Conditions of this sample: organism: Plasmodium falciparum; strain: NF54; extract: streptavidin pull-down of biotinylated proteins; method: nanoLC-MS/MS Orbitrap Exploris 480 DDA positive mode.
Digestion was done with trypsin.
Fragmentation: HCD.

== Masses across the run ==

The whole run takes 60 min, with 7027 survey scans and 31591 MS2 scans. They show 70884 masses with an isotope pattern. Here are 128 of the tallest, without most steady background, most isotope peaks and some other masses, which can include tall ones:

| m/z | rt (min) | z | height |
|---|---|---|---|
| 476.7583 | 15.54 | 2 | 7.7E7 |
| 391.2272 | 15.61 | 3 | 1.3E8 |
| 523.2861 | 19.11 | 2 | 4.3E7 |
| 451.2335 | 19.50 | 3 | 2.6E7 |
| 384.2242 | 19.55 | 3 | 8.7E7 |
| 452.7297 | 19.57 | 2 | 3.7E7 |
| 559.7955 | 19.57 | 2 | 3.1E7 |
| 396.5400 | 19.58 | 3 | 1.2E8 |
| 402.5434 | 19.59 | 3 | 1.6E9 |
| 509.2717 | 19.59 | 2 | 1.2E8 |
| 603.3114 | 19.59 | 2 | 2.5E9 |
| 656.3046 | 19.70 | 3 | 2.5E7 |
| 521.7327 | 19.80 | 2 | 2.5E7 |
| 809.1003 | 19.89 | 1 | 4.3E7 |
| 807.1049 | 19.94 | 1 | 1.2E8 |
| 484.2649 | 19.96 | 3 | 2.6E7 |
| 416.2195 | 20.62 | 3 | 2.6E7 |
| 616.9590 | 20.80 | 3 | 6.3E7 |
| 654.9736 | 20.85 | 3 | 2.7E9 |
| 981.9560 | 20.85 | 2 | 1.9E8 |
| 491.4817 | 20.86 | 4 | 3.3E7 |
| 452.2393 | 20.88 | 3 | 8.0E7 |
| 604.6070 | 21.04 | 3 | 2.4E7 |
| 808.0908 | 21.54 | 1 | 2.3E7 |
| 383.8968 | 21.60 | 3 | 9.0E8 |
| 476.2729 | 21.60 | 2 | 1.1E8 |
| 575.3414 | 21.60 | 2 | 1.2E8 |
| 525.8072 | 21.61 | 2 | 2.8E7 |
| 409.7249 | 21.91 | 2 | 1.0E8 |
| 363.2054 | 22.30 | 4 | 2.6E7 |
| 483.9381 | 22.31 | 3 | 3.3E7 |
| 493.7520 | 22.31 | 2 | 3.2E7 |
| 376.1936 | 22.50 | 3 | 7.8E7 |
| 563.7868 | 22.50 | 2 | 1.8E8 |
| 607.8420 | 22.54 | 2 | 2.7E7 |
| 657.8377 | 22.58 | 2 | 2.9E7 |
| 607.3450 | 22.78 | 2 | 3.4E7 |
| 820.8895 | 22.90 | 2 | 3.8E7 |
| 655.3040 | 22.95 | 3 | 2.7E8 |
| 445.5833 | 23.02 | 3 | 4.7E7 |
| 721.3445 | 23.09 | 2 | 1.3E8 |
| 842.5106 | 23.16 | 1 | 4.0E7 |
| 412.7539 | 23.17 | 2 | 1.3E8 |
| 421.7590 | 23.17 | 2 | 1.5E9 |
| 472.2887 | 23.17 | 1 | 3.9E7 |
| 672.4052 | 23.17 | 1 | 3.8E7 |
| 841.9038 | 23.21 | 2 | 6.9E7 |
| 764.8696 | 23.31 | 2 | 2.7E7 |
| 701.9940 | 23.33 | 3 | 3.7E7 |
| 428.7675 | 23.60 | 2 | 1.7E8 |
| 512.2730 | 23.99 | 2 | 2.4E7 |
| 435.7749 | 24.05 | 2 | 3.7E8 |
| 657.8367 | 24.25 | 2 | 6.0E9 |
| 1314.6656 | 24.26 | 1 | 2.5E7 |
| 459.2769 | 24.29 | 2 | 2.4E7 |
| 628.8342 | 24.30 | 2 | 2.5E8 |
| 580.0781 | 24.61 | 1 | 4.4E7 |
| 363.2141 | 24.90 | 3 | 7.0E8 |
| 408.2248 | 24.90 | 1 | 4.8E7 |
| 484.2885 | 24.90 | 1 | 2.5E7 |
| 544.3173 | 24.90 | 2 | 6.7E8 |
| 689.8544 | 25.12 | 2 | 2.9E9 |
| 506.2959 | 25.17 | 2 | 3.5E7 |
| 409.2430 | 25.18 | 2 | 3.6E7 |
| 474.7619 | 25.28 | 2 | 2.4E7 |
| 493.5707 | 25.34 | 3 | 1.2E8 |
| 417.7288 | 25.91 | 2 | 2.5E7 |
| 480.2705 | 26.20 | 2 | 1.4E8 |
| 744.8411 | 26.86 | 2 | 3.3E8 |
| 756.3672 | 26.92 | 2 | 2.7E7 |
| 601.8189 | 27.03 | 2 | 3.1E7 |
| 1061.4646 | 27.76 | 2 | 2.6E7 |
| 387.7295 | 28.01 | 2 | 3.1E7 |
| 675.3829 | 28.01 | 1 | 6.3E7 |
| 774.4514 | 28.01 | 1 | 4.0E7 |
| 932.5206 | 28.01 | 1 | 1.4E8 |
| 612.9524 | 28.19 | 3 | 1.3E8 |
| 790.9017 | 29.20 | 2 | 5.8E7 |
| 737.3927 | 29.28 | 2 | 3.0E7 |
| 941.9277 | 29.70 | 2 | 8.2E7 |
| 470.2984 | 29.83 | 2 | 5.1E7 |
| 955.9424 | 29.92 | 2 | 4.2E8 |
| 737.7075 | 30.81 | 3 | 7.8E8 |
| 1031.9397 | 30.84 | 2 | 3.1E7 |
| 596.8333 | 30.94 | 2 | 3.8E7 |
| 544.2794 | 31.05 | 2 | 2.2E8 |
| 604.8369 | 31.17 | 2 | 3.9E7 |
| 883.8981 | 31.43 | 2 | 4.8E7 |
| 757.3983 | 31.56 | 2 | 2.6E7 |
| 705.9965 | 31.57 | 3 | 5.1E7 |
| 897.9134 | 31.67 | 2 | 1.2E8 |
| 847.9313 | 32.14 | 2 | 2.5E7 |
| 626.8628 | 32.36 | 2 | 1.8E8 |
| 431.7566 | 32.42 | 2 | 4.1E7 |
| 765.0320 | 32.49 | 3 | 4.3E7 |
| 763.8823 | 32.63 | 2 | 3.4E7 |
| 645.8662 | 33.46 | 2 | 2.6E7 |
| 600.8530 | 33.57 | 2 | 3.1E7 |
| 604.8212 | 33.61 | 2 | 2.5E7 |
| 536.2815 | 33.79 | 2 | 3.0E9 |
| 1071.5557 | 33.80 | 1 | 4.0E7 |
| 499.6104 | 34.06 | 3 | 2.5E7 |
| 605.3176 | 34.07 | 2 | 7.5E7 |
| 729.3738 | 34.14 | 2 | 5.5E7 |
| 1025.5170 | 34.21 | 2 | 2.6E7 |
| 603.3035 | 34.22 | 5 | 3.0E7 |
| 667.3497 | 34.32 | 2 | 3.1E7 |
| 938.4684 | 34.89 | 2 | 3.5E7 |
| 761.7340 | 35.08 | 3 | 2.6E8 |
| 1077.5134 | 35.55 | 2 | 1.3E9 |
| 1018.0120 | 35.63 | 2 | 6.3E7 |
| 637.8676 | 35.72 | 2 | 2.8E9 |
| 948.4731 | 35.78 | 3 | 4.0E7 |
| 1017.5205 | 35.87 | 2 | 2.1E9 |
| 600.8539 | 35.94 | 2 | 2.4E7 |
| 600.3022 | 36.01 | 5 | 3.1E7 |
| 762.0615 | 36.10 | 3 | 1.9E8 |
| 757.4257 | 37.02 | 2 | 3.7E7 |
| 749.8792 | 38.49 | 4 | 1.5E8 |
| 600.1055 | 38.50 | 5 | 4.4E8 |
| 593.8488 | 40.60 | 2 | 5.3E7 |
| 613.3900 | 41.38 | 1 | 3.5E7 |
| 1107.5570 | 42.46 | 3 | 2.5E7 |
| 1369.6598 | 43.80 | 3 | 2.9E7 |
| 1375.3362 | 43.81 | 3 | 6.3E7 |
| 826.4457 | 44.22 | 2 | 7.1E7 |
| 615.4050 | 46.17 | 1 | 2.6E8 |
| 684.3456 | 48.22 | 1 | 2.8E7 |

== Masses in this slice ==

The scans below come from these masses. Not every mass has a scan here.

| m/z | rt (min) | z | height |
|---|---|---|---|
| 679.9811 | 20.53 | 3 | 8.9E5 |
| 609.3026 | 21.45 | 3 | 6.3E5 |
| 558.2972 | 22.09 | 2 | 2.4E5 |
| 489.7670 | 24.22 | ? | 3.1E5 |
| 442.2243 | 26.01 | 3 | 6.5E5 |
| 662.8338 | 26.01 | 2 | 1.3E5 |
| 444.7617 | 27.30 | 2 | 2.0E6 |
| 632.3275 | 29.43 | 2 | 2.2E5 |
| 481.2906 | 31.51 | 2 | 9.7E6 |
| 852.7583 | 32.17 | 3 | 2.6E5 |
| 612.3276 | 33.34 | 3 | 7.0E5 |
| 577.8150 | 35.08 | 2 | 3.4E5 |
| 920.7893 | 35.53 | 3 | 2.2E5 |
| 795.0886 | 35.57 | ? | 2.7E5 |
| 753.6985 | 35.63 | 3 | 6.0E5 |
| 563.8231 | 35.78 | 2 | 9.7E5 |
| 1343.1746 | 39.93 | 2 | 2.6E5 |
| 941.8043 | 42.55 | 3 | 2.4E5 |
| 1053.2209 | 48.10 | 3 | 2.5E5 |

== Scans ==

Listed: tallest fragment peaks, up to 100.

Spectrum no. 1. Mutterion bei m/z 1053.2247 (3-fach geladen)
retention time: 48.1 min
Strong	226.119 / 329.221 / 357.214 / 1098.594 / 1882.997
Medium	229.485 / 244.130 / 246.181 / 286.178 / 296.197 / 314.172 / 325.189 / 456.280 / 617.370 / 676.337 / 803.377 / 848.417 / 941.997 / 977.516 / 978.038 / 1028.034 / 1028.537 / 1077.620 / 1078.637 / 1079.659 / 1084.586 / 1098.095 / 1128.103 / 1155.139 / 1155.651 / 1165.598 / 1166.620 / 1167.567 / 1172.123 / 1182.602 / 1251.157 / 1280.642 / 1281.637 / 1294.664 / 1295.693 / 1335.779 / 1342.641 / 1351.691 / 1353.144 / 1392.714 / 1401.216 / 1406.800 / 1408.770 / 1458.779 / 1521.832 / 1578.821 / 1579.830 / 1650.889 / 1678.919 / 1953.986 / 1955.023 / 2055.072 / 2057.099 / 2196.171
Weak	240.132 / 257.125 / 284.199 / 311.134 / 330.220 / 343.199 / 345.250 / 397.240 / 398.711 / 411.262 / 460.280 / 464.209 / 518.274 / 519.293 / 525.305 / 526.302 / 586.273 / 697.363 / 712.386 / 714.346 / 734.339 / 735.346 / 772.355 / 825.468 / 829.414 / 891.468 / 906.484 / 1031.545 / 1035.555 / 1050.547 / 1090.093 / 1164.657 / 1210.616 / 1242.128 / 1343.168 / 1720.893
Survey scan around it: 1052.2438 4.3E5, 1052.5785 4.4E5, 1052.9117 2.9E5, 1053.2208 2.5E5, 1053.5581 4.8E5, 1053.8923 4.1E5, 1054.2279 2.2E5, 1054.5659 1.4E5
Annotated peaks: b3-H2O 226.119 | b3 244.130 | y2 246.181 | int(AIV) 284.199 | int(TAI) 286.178 | int(DVV) 314.172 | y3 345.250 | b4 357.214 | b5 456.280 | y4 460.280 | y9-H2O++ 518.274 | b8-H2O 697.363 | y8 906.484 | y16++ 941.997 | y17++ 977.516 | y18++ 1028.034 | y18++ isotope 1028.537 | y9-H2O 1035.555 | y19++ 1084.586 | y20++ 1128.103 | y23-NH3++ 1242.128 | y11 1295.693 | y25-NH3++ 1343.168 | y25++ 1351.691 | y26-NH3++ 1392.714 | y26++ 1401.216 | y12 1408.770 | y16 1882.997 | y18 2055.072
Candidates, best first:
- ATAIVDSGTSSITAPTEFLNKFFEGLDVVK, high, 90%

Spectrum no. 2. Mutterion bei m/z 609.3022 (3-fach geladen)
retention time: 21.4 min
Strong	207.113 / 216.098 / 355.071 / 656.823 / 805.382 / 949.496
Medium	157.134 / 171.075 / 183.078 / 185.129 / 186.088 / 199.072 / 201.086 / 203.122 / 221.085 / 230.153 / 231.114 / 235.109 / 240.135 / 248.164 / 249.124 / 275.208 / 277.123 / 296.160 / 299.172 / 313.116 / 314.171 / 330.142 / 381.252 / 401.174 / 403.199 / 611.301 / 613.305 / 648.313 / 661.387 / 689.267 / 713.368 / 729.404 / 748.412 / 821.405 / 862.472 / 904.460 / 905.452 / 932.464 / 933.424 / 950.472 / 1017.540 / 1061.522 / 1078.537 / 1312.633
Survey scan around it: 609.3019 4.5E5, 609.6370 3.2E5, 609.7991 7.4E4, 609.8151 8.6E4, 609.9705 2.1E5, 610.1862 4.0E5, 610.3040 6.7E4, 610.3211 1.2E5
Annotated peaks: b2-NH3 199.072 | b2 216.098 | y2 275.208 | int(NAI) 299.172 | b3-NH3 313.116 | b3 330.142 | b4 401.174 | y11++ 613.305 | y12-NH3++ 648.313 | y12++ 656.823 | y6 661.387 | y13++ 713.368 | y7 748.412 | y8 862.472 | y9-NH3 932.464 | y9 949.496 | y10-NH3 1061.522 | y10 1078.537 | y12 1312.633
Candidates, best first:
- TNNAISFESNSGSLEKK, very high, 99%

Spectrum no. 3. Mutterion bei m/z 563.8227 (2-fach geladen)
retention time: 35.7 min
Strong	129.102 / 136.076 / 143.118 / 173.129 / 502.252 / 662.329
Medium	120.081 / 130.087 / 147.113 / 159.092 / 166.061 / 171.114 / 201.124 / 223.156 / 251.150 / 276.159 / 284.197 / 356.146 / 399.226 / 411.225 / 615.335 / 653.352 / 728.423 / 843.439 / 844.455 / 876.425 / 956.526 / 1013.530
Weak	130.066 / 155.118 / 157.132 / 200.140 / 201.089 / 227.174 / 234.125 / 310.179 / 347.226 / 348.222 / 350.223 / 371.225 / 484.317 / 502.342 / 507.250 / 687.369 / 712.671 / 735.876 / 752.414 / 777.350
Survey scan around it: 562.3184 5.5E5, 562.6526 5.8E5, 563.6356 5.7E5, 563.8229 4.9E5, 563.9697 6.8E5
Annotated peaks: y1-H2O 129.102 | y1-NH3 130.087 | a2 143.118 | y1 147.113 | b2 171.114 | y2 276.159 | b3 284.197 | int(PEE) 356.146 | b4 399.226 | y4 502.252 | y5 615.335 | y6 728.423 | y7 843.439 | y8 956.526
Candidates, best first:
- GLLDIIPEEK, very high, 99%

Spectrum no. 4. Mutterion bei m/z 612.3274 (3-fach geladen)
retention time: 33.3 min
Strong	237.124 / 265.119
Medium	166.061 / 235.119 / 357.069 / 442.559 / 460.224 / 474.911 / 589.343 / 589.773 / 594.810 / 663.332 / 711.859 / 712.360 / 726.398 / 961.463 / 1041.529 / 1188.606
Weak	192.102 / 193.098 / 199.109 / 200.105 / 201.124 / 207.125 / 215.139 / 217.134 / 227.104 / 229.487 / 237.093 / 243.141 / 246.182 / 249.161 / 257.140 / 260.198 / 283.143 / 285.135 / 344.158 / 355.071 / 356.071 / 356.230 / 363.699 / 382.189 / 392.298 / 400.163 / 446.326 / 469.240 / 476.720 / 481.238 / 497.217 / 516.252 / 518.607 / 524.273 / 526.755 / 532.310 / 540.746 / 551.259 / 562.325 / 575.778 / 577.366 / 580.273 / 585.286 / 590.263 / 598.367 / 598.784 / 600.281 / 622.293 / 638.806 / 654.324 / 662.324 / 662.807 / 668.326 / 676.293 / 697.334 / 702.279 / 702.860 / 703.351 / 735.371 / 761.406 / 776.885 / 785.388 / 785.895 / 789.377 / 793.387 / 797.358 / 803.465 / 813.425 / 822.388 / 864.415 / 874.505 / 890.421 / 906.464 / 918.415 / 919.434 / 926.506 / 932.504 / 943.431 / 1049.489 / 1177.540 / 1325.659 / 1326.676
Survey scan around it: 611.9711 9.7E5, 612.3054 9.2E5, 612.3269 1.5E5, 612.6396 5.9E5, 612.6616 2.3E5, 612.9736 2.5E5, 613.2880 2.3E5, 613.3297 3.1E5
Annotated peaks: a2 249.161 | y2 260.198 | y8++ 481.238 | y5 622.293 | y6 735.371 | y7 864.415 | b7 874.505 | y8 961.463
Candidates, best first:
- LYNKLELPELC(+57.02)SDLK, high, 90%

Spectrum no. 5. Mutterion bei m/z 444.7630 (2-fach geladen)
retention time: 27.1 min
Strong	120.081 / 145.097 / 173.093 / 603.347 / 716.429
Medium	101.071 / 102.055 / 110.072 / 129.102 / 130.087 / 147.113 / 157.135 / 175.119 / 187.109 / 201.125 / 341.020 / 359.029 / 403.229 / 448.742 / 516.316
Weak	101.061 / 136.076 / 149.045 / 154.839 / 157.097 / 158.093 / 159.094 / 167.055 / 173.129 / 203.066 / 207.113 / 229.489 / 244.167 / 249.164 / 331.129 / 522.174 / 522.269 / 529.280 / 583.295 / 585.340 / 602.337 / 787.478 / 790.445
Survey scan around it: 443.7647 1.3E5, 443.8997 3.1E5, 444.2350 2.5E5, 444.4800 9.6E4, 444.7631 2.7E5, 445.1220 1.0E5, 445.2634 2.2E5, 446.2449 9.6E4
Annotated peaks: a2 145.097 | y1-NH3 158.093 | b2 173.093 | y1 175.119 | y3 403.229 | y4 516.316 | y5-H2O 585.340 | y5 603.347 | y6 716.429 | y7 787.478
Candidates, best first:
- TALSLIDR, very high, 99%

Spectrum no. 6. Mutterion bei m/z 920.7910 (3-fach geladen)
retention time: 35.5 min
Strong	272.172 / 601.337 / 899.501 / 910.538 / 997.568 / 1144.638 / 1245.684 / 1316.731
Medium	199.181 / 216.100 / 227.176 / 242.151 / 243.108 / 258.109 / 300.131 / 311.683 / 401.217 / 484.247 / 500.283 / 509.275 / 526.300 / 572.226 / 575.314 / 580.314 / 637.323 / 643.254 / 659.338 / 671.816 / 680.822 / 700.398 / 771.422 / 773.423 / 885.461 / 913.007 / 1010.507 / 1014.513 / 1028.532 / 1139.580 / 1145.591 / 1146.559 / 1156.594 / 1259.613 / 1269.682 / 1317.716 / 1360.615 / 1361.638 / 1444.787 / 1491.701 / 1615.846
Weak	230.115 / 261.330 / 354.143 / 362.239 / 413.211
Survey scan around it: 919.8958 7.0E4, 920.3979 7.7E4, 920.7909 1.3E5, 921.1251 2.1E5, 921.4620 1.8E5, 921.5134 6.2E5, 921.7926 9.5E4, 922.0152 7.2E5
Annotated peaks: b4-H2O 509.275 | y5 575.314 | b11-H2O++ 671.816 | b11++ 680.822 | b6 771.422 | b7 885.461 | y8 899.501 | y9-H2O 1010.507 | b8 1014.513 | y9 1028.532 | y10-NH3 1139.580 | y10 1156.594 | y11 1269.682 | b11 1360.615 | b12 1491.701
Candidates, best first:
- RQELMLNEMNTMLQEPNISNNLK, high, 90%
Apparently also in the isolation window: LLGNQATFSPIVTVEPR, charge 2, m/z 921.51; its peaks: b2 227.176 | y2 272.172 | y3 401.217 | y4 500.283 | b5 526.300 | y6 700.398 | y8 910.538 | y9 997.568 | y10 1144.638 | y11 1245.684 | y12 1316.731 | y13 1444.787 | y15 1615.846

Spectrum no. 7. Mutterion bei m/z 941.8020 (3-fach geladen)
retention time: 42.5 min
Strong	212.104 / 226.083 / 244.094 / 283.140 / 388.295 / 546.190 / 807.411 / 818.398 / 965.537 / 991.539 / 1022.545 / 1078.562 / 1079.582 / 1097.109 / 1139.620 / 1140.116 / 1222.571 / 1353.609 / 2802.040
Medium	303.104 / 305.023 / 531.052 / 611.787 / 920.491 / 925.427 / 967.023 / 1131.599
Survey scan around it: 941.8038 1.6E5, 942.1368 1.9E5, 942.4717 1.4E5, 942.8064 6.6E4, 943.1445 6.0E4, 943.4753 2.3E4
Annotated peaks: b2 303.104 | y3 388.295 | b4 546.190 | y17++ 965.537 | y18++ 1022.545 | y20++ 1139.620 | y20++ isotope 1140.116
Candidates, best first:
- (+42.01)-MENESFNPLSLLDKNQAFDAEKLK, low, 60%
- another sequence or form, low, 40%

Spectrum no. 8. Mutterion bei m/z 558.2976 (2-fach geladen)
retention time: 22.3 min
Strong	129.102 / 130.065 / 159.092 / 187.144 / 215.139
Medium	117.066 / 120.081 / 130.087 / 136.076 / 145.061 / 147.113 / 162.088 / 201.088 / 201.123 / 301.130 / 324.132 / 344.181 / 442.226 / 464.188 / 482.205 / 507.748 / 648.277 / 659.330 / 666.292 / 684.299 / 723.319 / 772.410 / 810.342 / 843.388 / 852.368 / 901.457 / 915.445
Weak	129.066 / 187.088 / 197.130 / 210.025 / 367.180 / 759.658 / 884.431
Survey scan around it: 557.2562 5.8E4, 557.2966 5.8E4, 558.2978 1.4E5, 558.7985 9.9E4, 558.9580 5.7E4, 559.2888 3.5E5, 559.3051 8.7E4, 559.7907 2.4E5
Annotated peaks: immonium F 120.081 | y1-H2O 129.102 | y1-NH3 130.087 | y1 147.113 | a2 187.144 | b2-H2O 197.130 | b2 215.139 | b3 344.181 | y8-H2O++ 442.226 | y6 659.330 | y7 772.410 | y8-NH3 884.431 | y8 901.457
Candidates, best first:
- TLEIGGNHFK, high, 90%

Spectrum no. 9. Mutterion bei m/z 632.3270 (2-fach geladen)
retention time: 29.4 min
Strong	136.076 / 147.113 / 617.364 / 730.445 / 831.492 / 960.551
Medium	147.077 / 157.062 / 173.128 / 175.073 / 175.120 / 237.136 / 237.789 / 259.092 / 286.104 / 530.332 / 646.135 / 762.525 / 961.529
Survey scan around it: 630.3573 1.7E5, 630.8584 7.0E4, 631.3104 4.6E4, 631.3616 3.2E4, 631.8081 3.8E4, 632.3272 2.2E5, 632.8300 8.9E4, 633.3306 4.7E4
Annotated peaks: a2 147.077 | b2-H2O 157.062 | b2 175.073 | y1 175.120 | int(EE) 259.092 | b3-H2O 286.104 | y4 530.332 | y5 617.364 | y6 730.445 | y7 831.492 | y8 960.551
Candidates, best first:
- SSEETLSEIIR, very high, 99%

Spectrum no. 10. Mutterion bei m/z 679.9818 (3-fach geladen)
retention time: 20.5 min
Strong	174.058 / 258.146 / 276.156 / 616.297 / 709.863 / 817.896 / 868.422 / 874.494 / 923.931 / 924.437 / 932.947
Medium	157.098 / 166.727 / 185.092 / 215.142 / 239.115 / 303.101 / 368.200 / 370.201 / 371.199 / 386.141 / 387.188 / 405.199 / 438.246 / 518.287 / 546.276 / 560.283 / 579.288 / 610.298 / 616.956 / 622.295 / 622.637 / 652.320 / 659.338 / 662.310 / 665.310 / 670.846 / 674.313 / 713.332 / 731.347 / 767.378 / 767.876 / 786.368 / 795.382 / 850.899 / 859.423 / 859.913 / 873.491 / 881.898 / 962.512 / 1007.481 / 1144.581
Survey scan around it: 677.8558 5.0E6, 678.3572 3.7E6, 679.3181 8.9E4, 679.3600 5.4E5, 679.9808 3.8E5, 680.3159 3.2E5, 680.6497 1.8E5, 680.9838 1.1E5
Annotated peaks: b1 174.058 | y2-H2O 258.146 | y2 276.156 | b2 303.101 | b3-H2O 386.141 | y3-H2O 387.188 | y3 405.199 | y4 518.287 | y14+++ 579.288 | y15+++ 622.295 | y10++ 659.338 | precursor-NH3+++ 674.313 | y11++ 709.863 | y12++ 767.378 | y12++ isotope 767.876 | y13++ 817.896 | y14-H2O++ 859.423 | y14-NH3++ 859.913 | y14++ 868.422 | b14++ 881.898 | y15-H2O++ 923.931 | y15-NH3++ 924.437 | y15++ 932.947
Candidates, best first:
- (+42.01)-METTDTKREEQEIEEK, very high, 99%

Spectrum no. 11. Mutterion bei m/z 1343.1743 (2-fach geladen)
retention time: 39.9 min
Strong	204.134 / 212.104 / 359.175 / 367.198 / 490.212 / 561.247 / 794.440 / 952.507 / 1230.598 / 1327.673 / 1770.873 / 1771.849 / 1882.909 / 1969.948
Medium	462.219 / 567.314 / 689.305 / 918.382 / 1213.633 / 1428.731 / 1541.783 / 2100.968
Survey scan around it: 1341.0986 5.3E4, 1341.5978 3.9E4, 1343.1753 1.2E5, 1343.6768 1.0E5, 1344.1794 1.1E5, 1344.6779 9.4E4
Annotated peaks: y2 204.134 | int(PN) 212.104 | y3 367.198 | int(PNFM) 490.212 | int(PNFMA) 561.247 | y5 567.314 | int(PNFMAQ) 689.305 | y8 794.440 | y10 952.507 | y12 1213.633 | y13 1327.673 | y14 1428.731 | y15 1541.783 | y18 1770.873 | y20 1969.948 | y21 2100.968
Candidates, best first:
- IIPNFMAQGGDITNFNGTGGLSIYGK, high, 90%

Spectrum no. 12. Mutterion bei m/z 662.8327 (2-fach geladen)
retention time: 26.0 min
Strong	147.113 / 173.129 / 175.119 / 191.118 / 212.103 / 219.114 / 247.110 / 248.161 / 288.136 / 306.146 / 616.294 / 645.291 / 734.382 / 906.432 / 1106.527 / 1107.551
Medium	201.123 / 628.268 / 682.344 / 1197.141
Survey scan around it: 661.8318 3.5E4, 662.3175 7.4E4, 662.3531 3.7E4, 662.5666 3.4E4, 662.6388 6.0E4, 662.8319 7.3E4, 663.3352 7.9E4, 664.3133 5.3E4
Annotated peaks: y1 147.113 | int(SL-CO) 173.129 | a2 191.118 | int(SL) 201.123 | b2 219.114 | y2 248.161 | b3-H2O 288.136 | b3 306.146 | y6 734.382 | y8 906.432
Candidates, best first:
- FASLGDWGKDTK, very high, 99%

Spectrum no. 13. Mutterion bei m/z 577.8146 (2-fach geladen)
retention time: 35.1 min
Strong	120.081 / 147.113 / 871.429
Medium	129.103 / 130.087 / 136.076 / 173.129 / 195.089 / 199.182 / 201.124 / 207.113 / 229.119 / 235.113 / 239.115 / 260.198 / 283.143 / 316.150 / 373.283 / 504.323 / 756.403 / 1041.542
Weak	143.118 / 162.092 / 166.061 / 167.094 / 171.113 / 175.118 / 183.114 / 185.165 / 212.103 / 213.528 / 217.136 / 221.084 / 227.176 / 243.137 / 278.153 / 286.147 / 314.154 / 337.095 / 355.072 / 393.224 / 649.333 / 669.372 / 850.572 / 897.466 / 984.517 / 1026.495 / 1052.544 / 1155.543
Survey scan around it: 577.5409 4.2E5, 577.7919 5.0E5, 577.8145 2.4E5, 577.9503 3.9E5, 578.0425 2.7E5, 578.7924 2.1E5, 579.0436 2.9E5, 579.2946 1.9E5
Annotated peaks: immonium F 120.081 | immonium Y 136.076 | a2 143.118 | b2 171.113 | y1 175.118 | int(IDS) 316.150 | y3 393.224 | y5 669.372 | y6 756.403 | y7 871.429 | y8 984.517 | y9 1041.542
Candidates, best first:
- LGIDSYIFAR, very high, 99%

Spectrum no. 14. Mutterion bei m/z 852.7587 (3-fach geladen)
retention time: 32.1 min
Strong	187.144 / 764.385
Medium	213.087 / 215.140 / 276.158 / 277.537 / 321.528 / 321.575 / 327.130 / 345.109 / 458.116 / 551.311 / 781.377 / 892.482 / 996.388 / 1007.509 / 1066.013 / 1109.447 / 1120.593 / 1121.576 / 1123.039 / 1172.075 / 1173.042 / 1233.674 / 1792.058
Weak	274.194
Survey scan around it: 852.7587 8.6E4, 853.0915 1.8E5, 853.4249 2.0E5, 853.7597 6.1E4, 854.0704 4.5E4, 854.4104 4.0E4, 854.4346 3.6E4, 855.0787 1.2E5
Annotated peaks: a2 187.144 | int(PD) 213.087 | b2 215.140 | y2 276.158 | int(PDN) 327.130 | y6 764.385 | y19+++ 781.377 | y7 892.482 | y8 1007.509 | y9 1120.593 | y18++ 1123.039 | y10 1233.674
Candidates, best first:
- TLPDNYDNYNILIDKPEYVEK, high, 90%

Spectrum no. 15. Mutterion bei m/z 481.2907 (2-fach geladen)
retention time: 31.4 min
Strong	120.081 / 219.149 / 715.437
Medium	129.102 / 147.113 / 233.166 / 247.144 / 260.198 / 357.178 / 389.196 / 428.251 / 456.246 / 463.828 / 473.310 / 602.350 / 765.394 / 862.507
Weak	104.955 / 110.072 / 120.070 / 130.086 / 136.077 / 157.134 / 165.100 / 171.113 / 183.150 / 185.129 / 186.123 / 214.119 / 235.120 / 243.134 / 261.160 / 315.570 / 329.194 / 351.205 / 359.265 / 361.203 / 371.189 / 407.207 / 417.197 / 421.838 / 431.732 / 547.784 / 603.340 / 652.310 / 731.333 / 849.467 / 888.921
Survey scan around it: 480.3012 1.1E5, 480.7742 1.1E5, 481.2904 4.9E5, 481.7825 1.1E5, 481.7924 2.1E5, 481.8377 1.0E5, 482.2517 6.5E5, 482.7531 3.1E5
Annotated peaks: immonium F 120.081 | y1-H2O 129.102 | y1-NH3 130.086 | y1 147.113 | int(NV-CO) 186.123 | int(NV) 214.119 | a2 219.149 | int(FL-CO) 233.166 | int(LE) 243.134 | b2 247.144 | y2 260.198 | int(FL) 261.160 | int(LEN) 357.178 | y3 359.265 | int(LENV) 456.246 | y4 473.310 | y5 602.350 | y6 715.437 | y7 862.507
Candidates, best first:
- VFLENVIK, very high, 99%

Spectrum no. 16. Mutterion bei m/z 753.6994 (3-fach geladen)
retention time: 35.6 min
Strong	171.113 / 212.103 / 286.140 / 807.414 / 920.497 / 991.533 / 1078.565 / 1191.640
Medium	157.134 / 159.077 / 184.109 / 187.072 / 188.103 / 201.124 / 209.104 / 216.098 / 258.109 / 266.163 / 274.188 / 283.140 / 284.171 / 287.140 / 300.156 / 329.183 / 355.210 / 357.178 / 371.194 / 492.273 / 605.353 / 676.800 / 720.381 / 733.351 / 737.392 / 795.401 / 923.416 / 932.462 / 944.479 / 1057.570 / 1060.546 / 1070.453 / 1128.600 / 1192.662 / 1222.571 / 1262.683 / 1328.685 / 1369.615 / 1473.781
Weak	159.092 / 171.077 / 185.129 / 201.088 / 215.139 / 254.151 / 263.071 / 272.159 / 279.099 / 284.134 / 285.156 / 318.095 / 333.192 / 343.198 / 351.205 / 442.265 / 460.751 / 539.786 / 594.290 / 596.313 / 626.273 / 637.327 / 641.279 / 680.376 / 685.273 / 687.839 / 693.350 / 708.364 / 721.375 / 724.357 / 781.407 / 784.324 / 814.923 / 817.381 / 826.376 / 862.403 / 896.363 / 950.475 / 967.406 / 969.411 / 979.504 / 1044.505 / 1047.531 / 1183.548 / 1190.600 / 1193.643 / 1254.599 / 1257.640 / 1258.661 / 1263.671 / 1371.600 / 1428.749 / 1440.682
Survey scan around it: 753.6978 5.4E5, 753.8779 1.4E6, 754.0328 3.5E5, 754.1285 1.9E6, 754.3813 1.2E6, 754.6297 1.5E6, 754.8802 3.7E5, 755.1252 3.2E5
Annotated peaks: a2 188.103 | b2 216.098 | y2 274.188 | y5 680.376 | b7-H2O 685.273 | y6 781.407 | y7 944.479 | y8 1057.570 | y9 1128.600 | y10 1257.640 | y11 1328.685
Candidates, best first:
- NTSDDVAEVAEALYTYKDVR, high, 90%
Apparently also in the isolation window: VADALTNAVAHVDDM(+15.99)PNALSALSDLHAHK, charge 4, m/z 753.88; its peaks: b2 171.113 | y2 284.171 | b3 286.140 | y3 355.210 | b4 357.178 | y5 605.353 | y6 720.381 | y7 807.414 | y8 920.497 | y9 991.533 | y10 1078.565 | y12 1262.683 | y14 1473.781

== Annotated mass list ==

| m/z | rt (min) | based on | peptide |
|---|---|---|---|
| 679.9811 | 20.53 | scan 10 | (+42.01)-METTDTKREEQEIEEK |
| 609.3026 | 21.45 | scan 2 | TNNAISFESNSGSLEKK |
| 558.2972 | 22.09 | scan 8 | TLEIGGNHFK |
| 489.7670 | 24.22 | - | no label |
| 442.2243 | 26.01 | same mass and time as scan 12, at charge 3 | FASLGDWGKDTK |
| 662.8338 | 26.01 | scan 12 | FASLGDWGKDTK |
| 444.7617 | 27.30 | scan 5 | TALSLIDR |
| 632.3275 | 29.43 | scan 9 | SSEETLSEIIR |
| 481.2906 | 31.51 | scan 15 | VFLENVIK |
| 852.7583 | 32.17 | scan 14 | TLPDNYDNYNILIDKPEYVEK |
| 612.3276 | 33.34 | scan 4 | LYNKLELPELC(+57.02)SDLK |
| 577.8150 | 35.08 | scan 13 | LGIDSYIFAR |
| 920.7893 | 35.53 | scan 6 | RQELMLNEMNTMLQEPNISNNLK |
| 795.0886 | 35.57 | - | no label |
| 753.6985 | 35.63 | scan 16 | NTSDDVAEVAEALYTYKDVR |
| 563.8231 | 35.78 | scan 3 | GLLDIIPEEK |
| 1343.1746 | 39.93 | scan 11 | IIPNFMAQGGDITNFNGTGGLSIYGK |
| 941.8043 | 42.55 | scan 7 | (+42.01)-MENESFNPLSLLDKNQAFDAEKLK (uncertain) |
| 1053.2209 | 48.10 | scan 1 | ATAIVDSGTSSITAPTEFLNKFFEGLDVVK |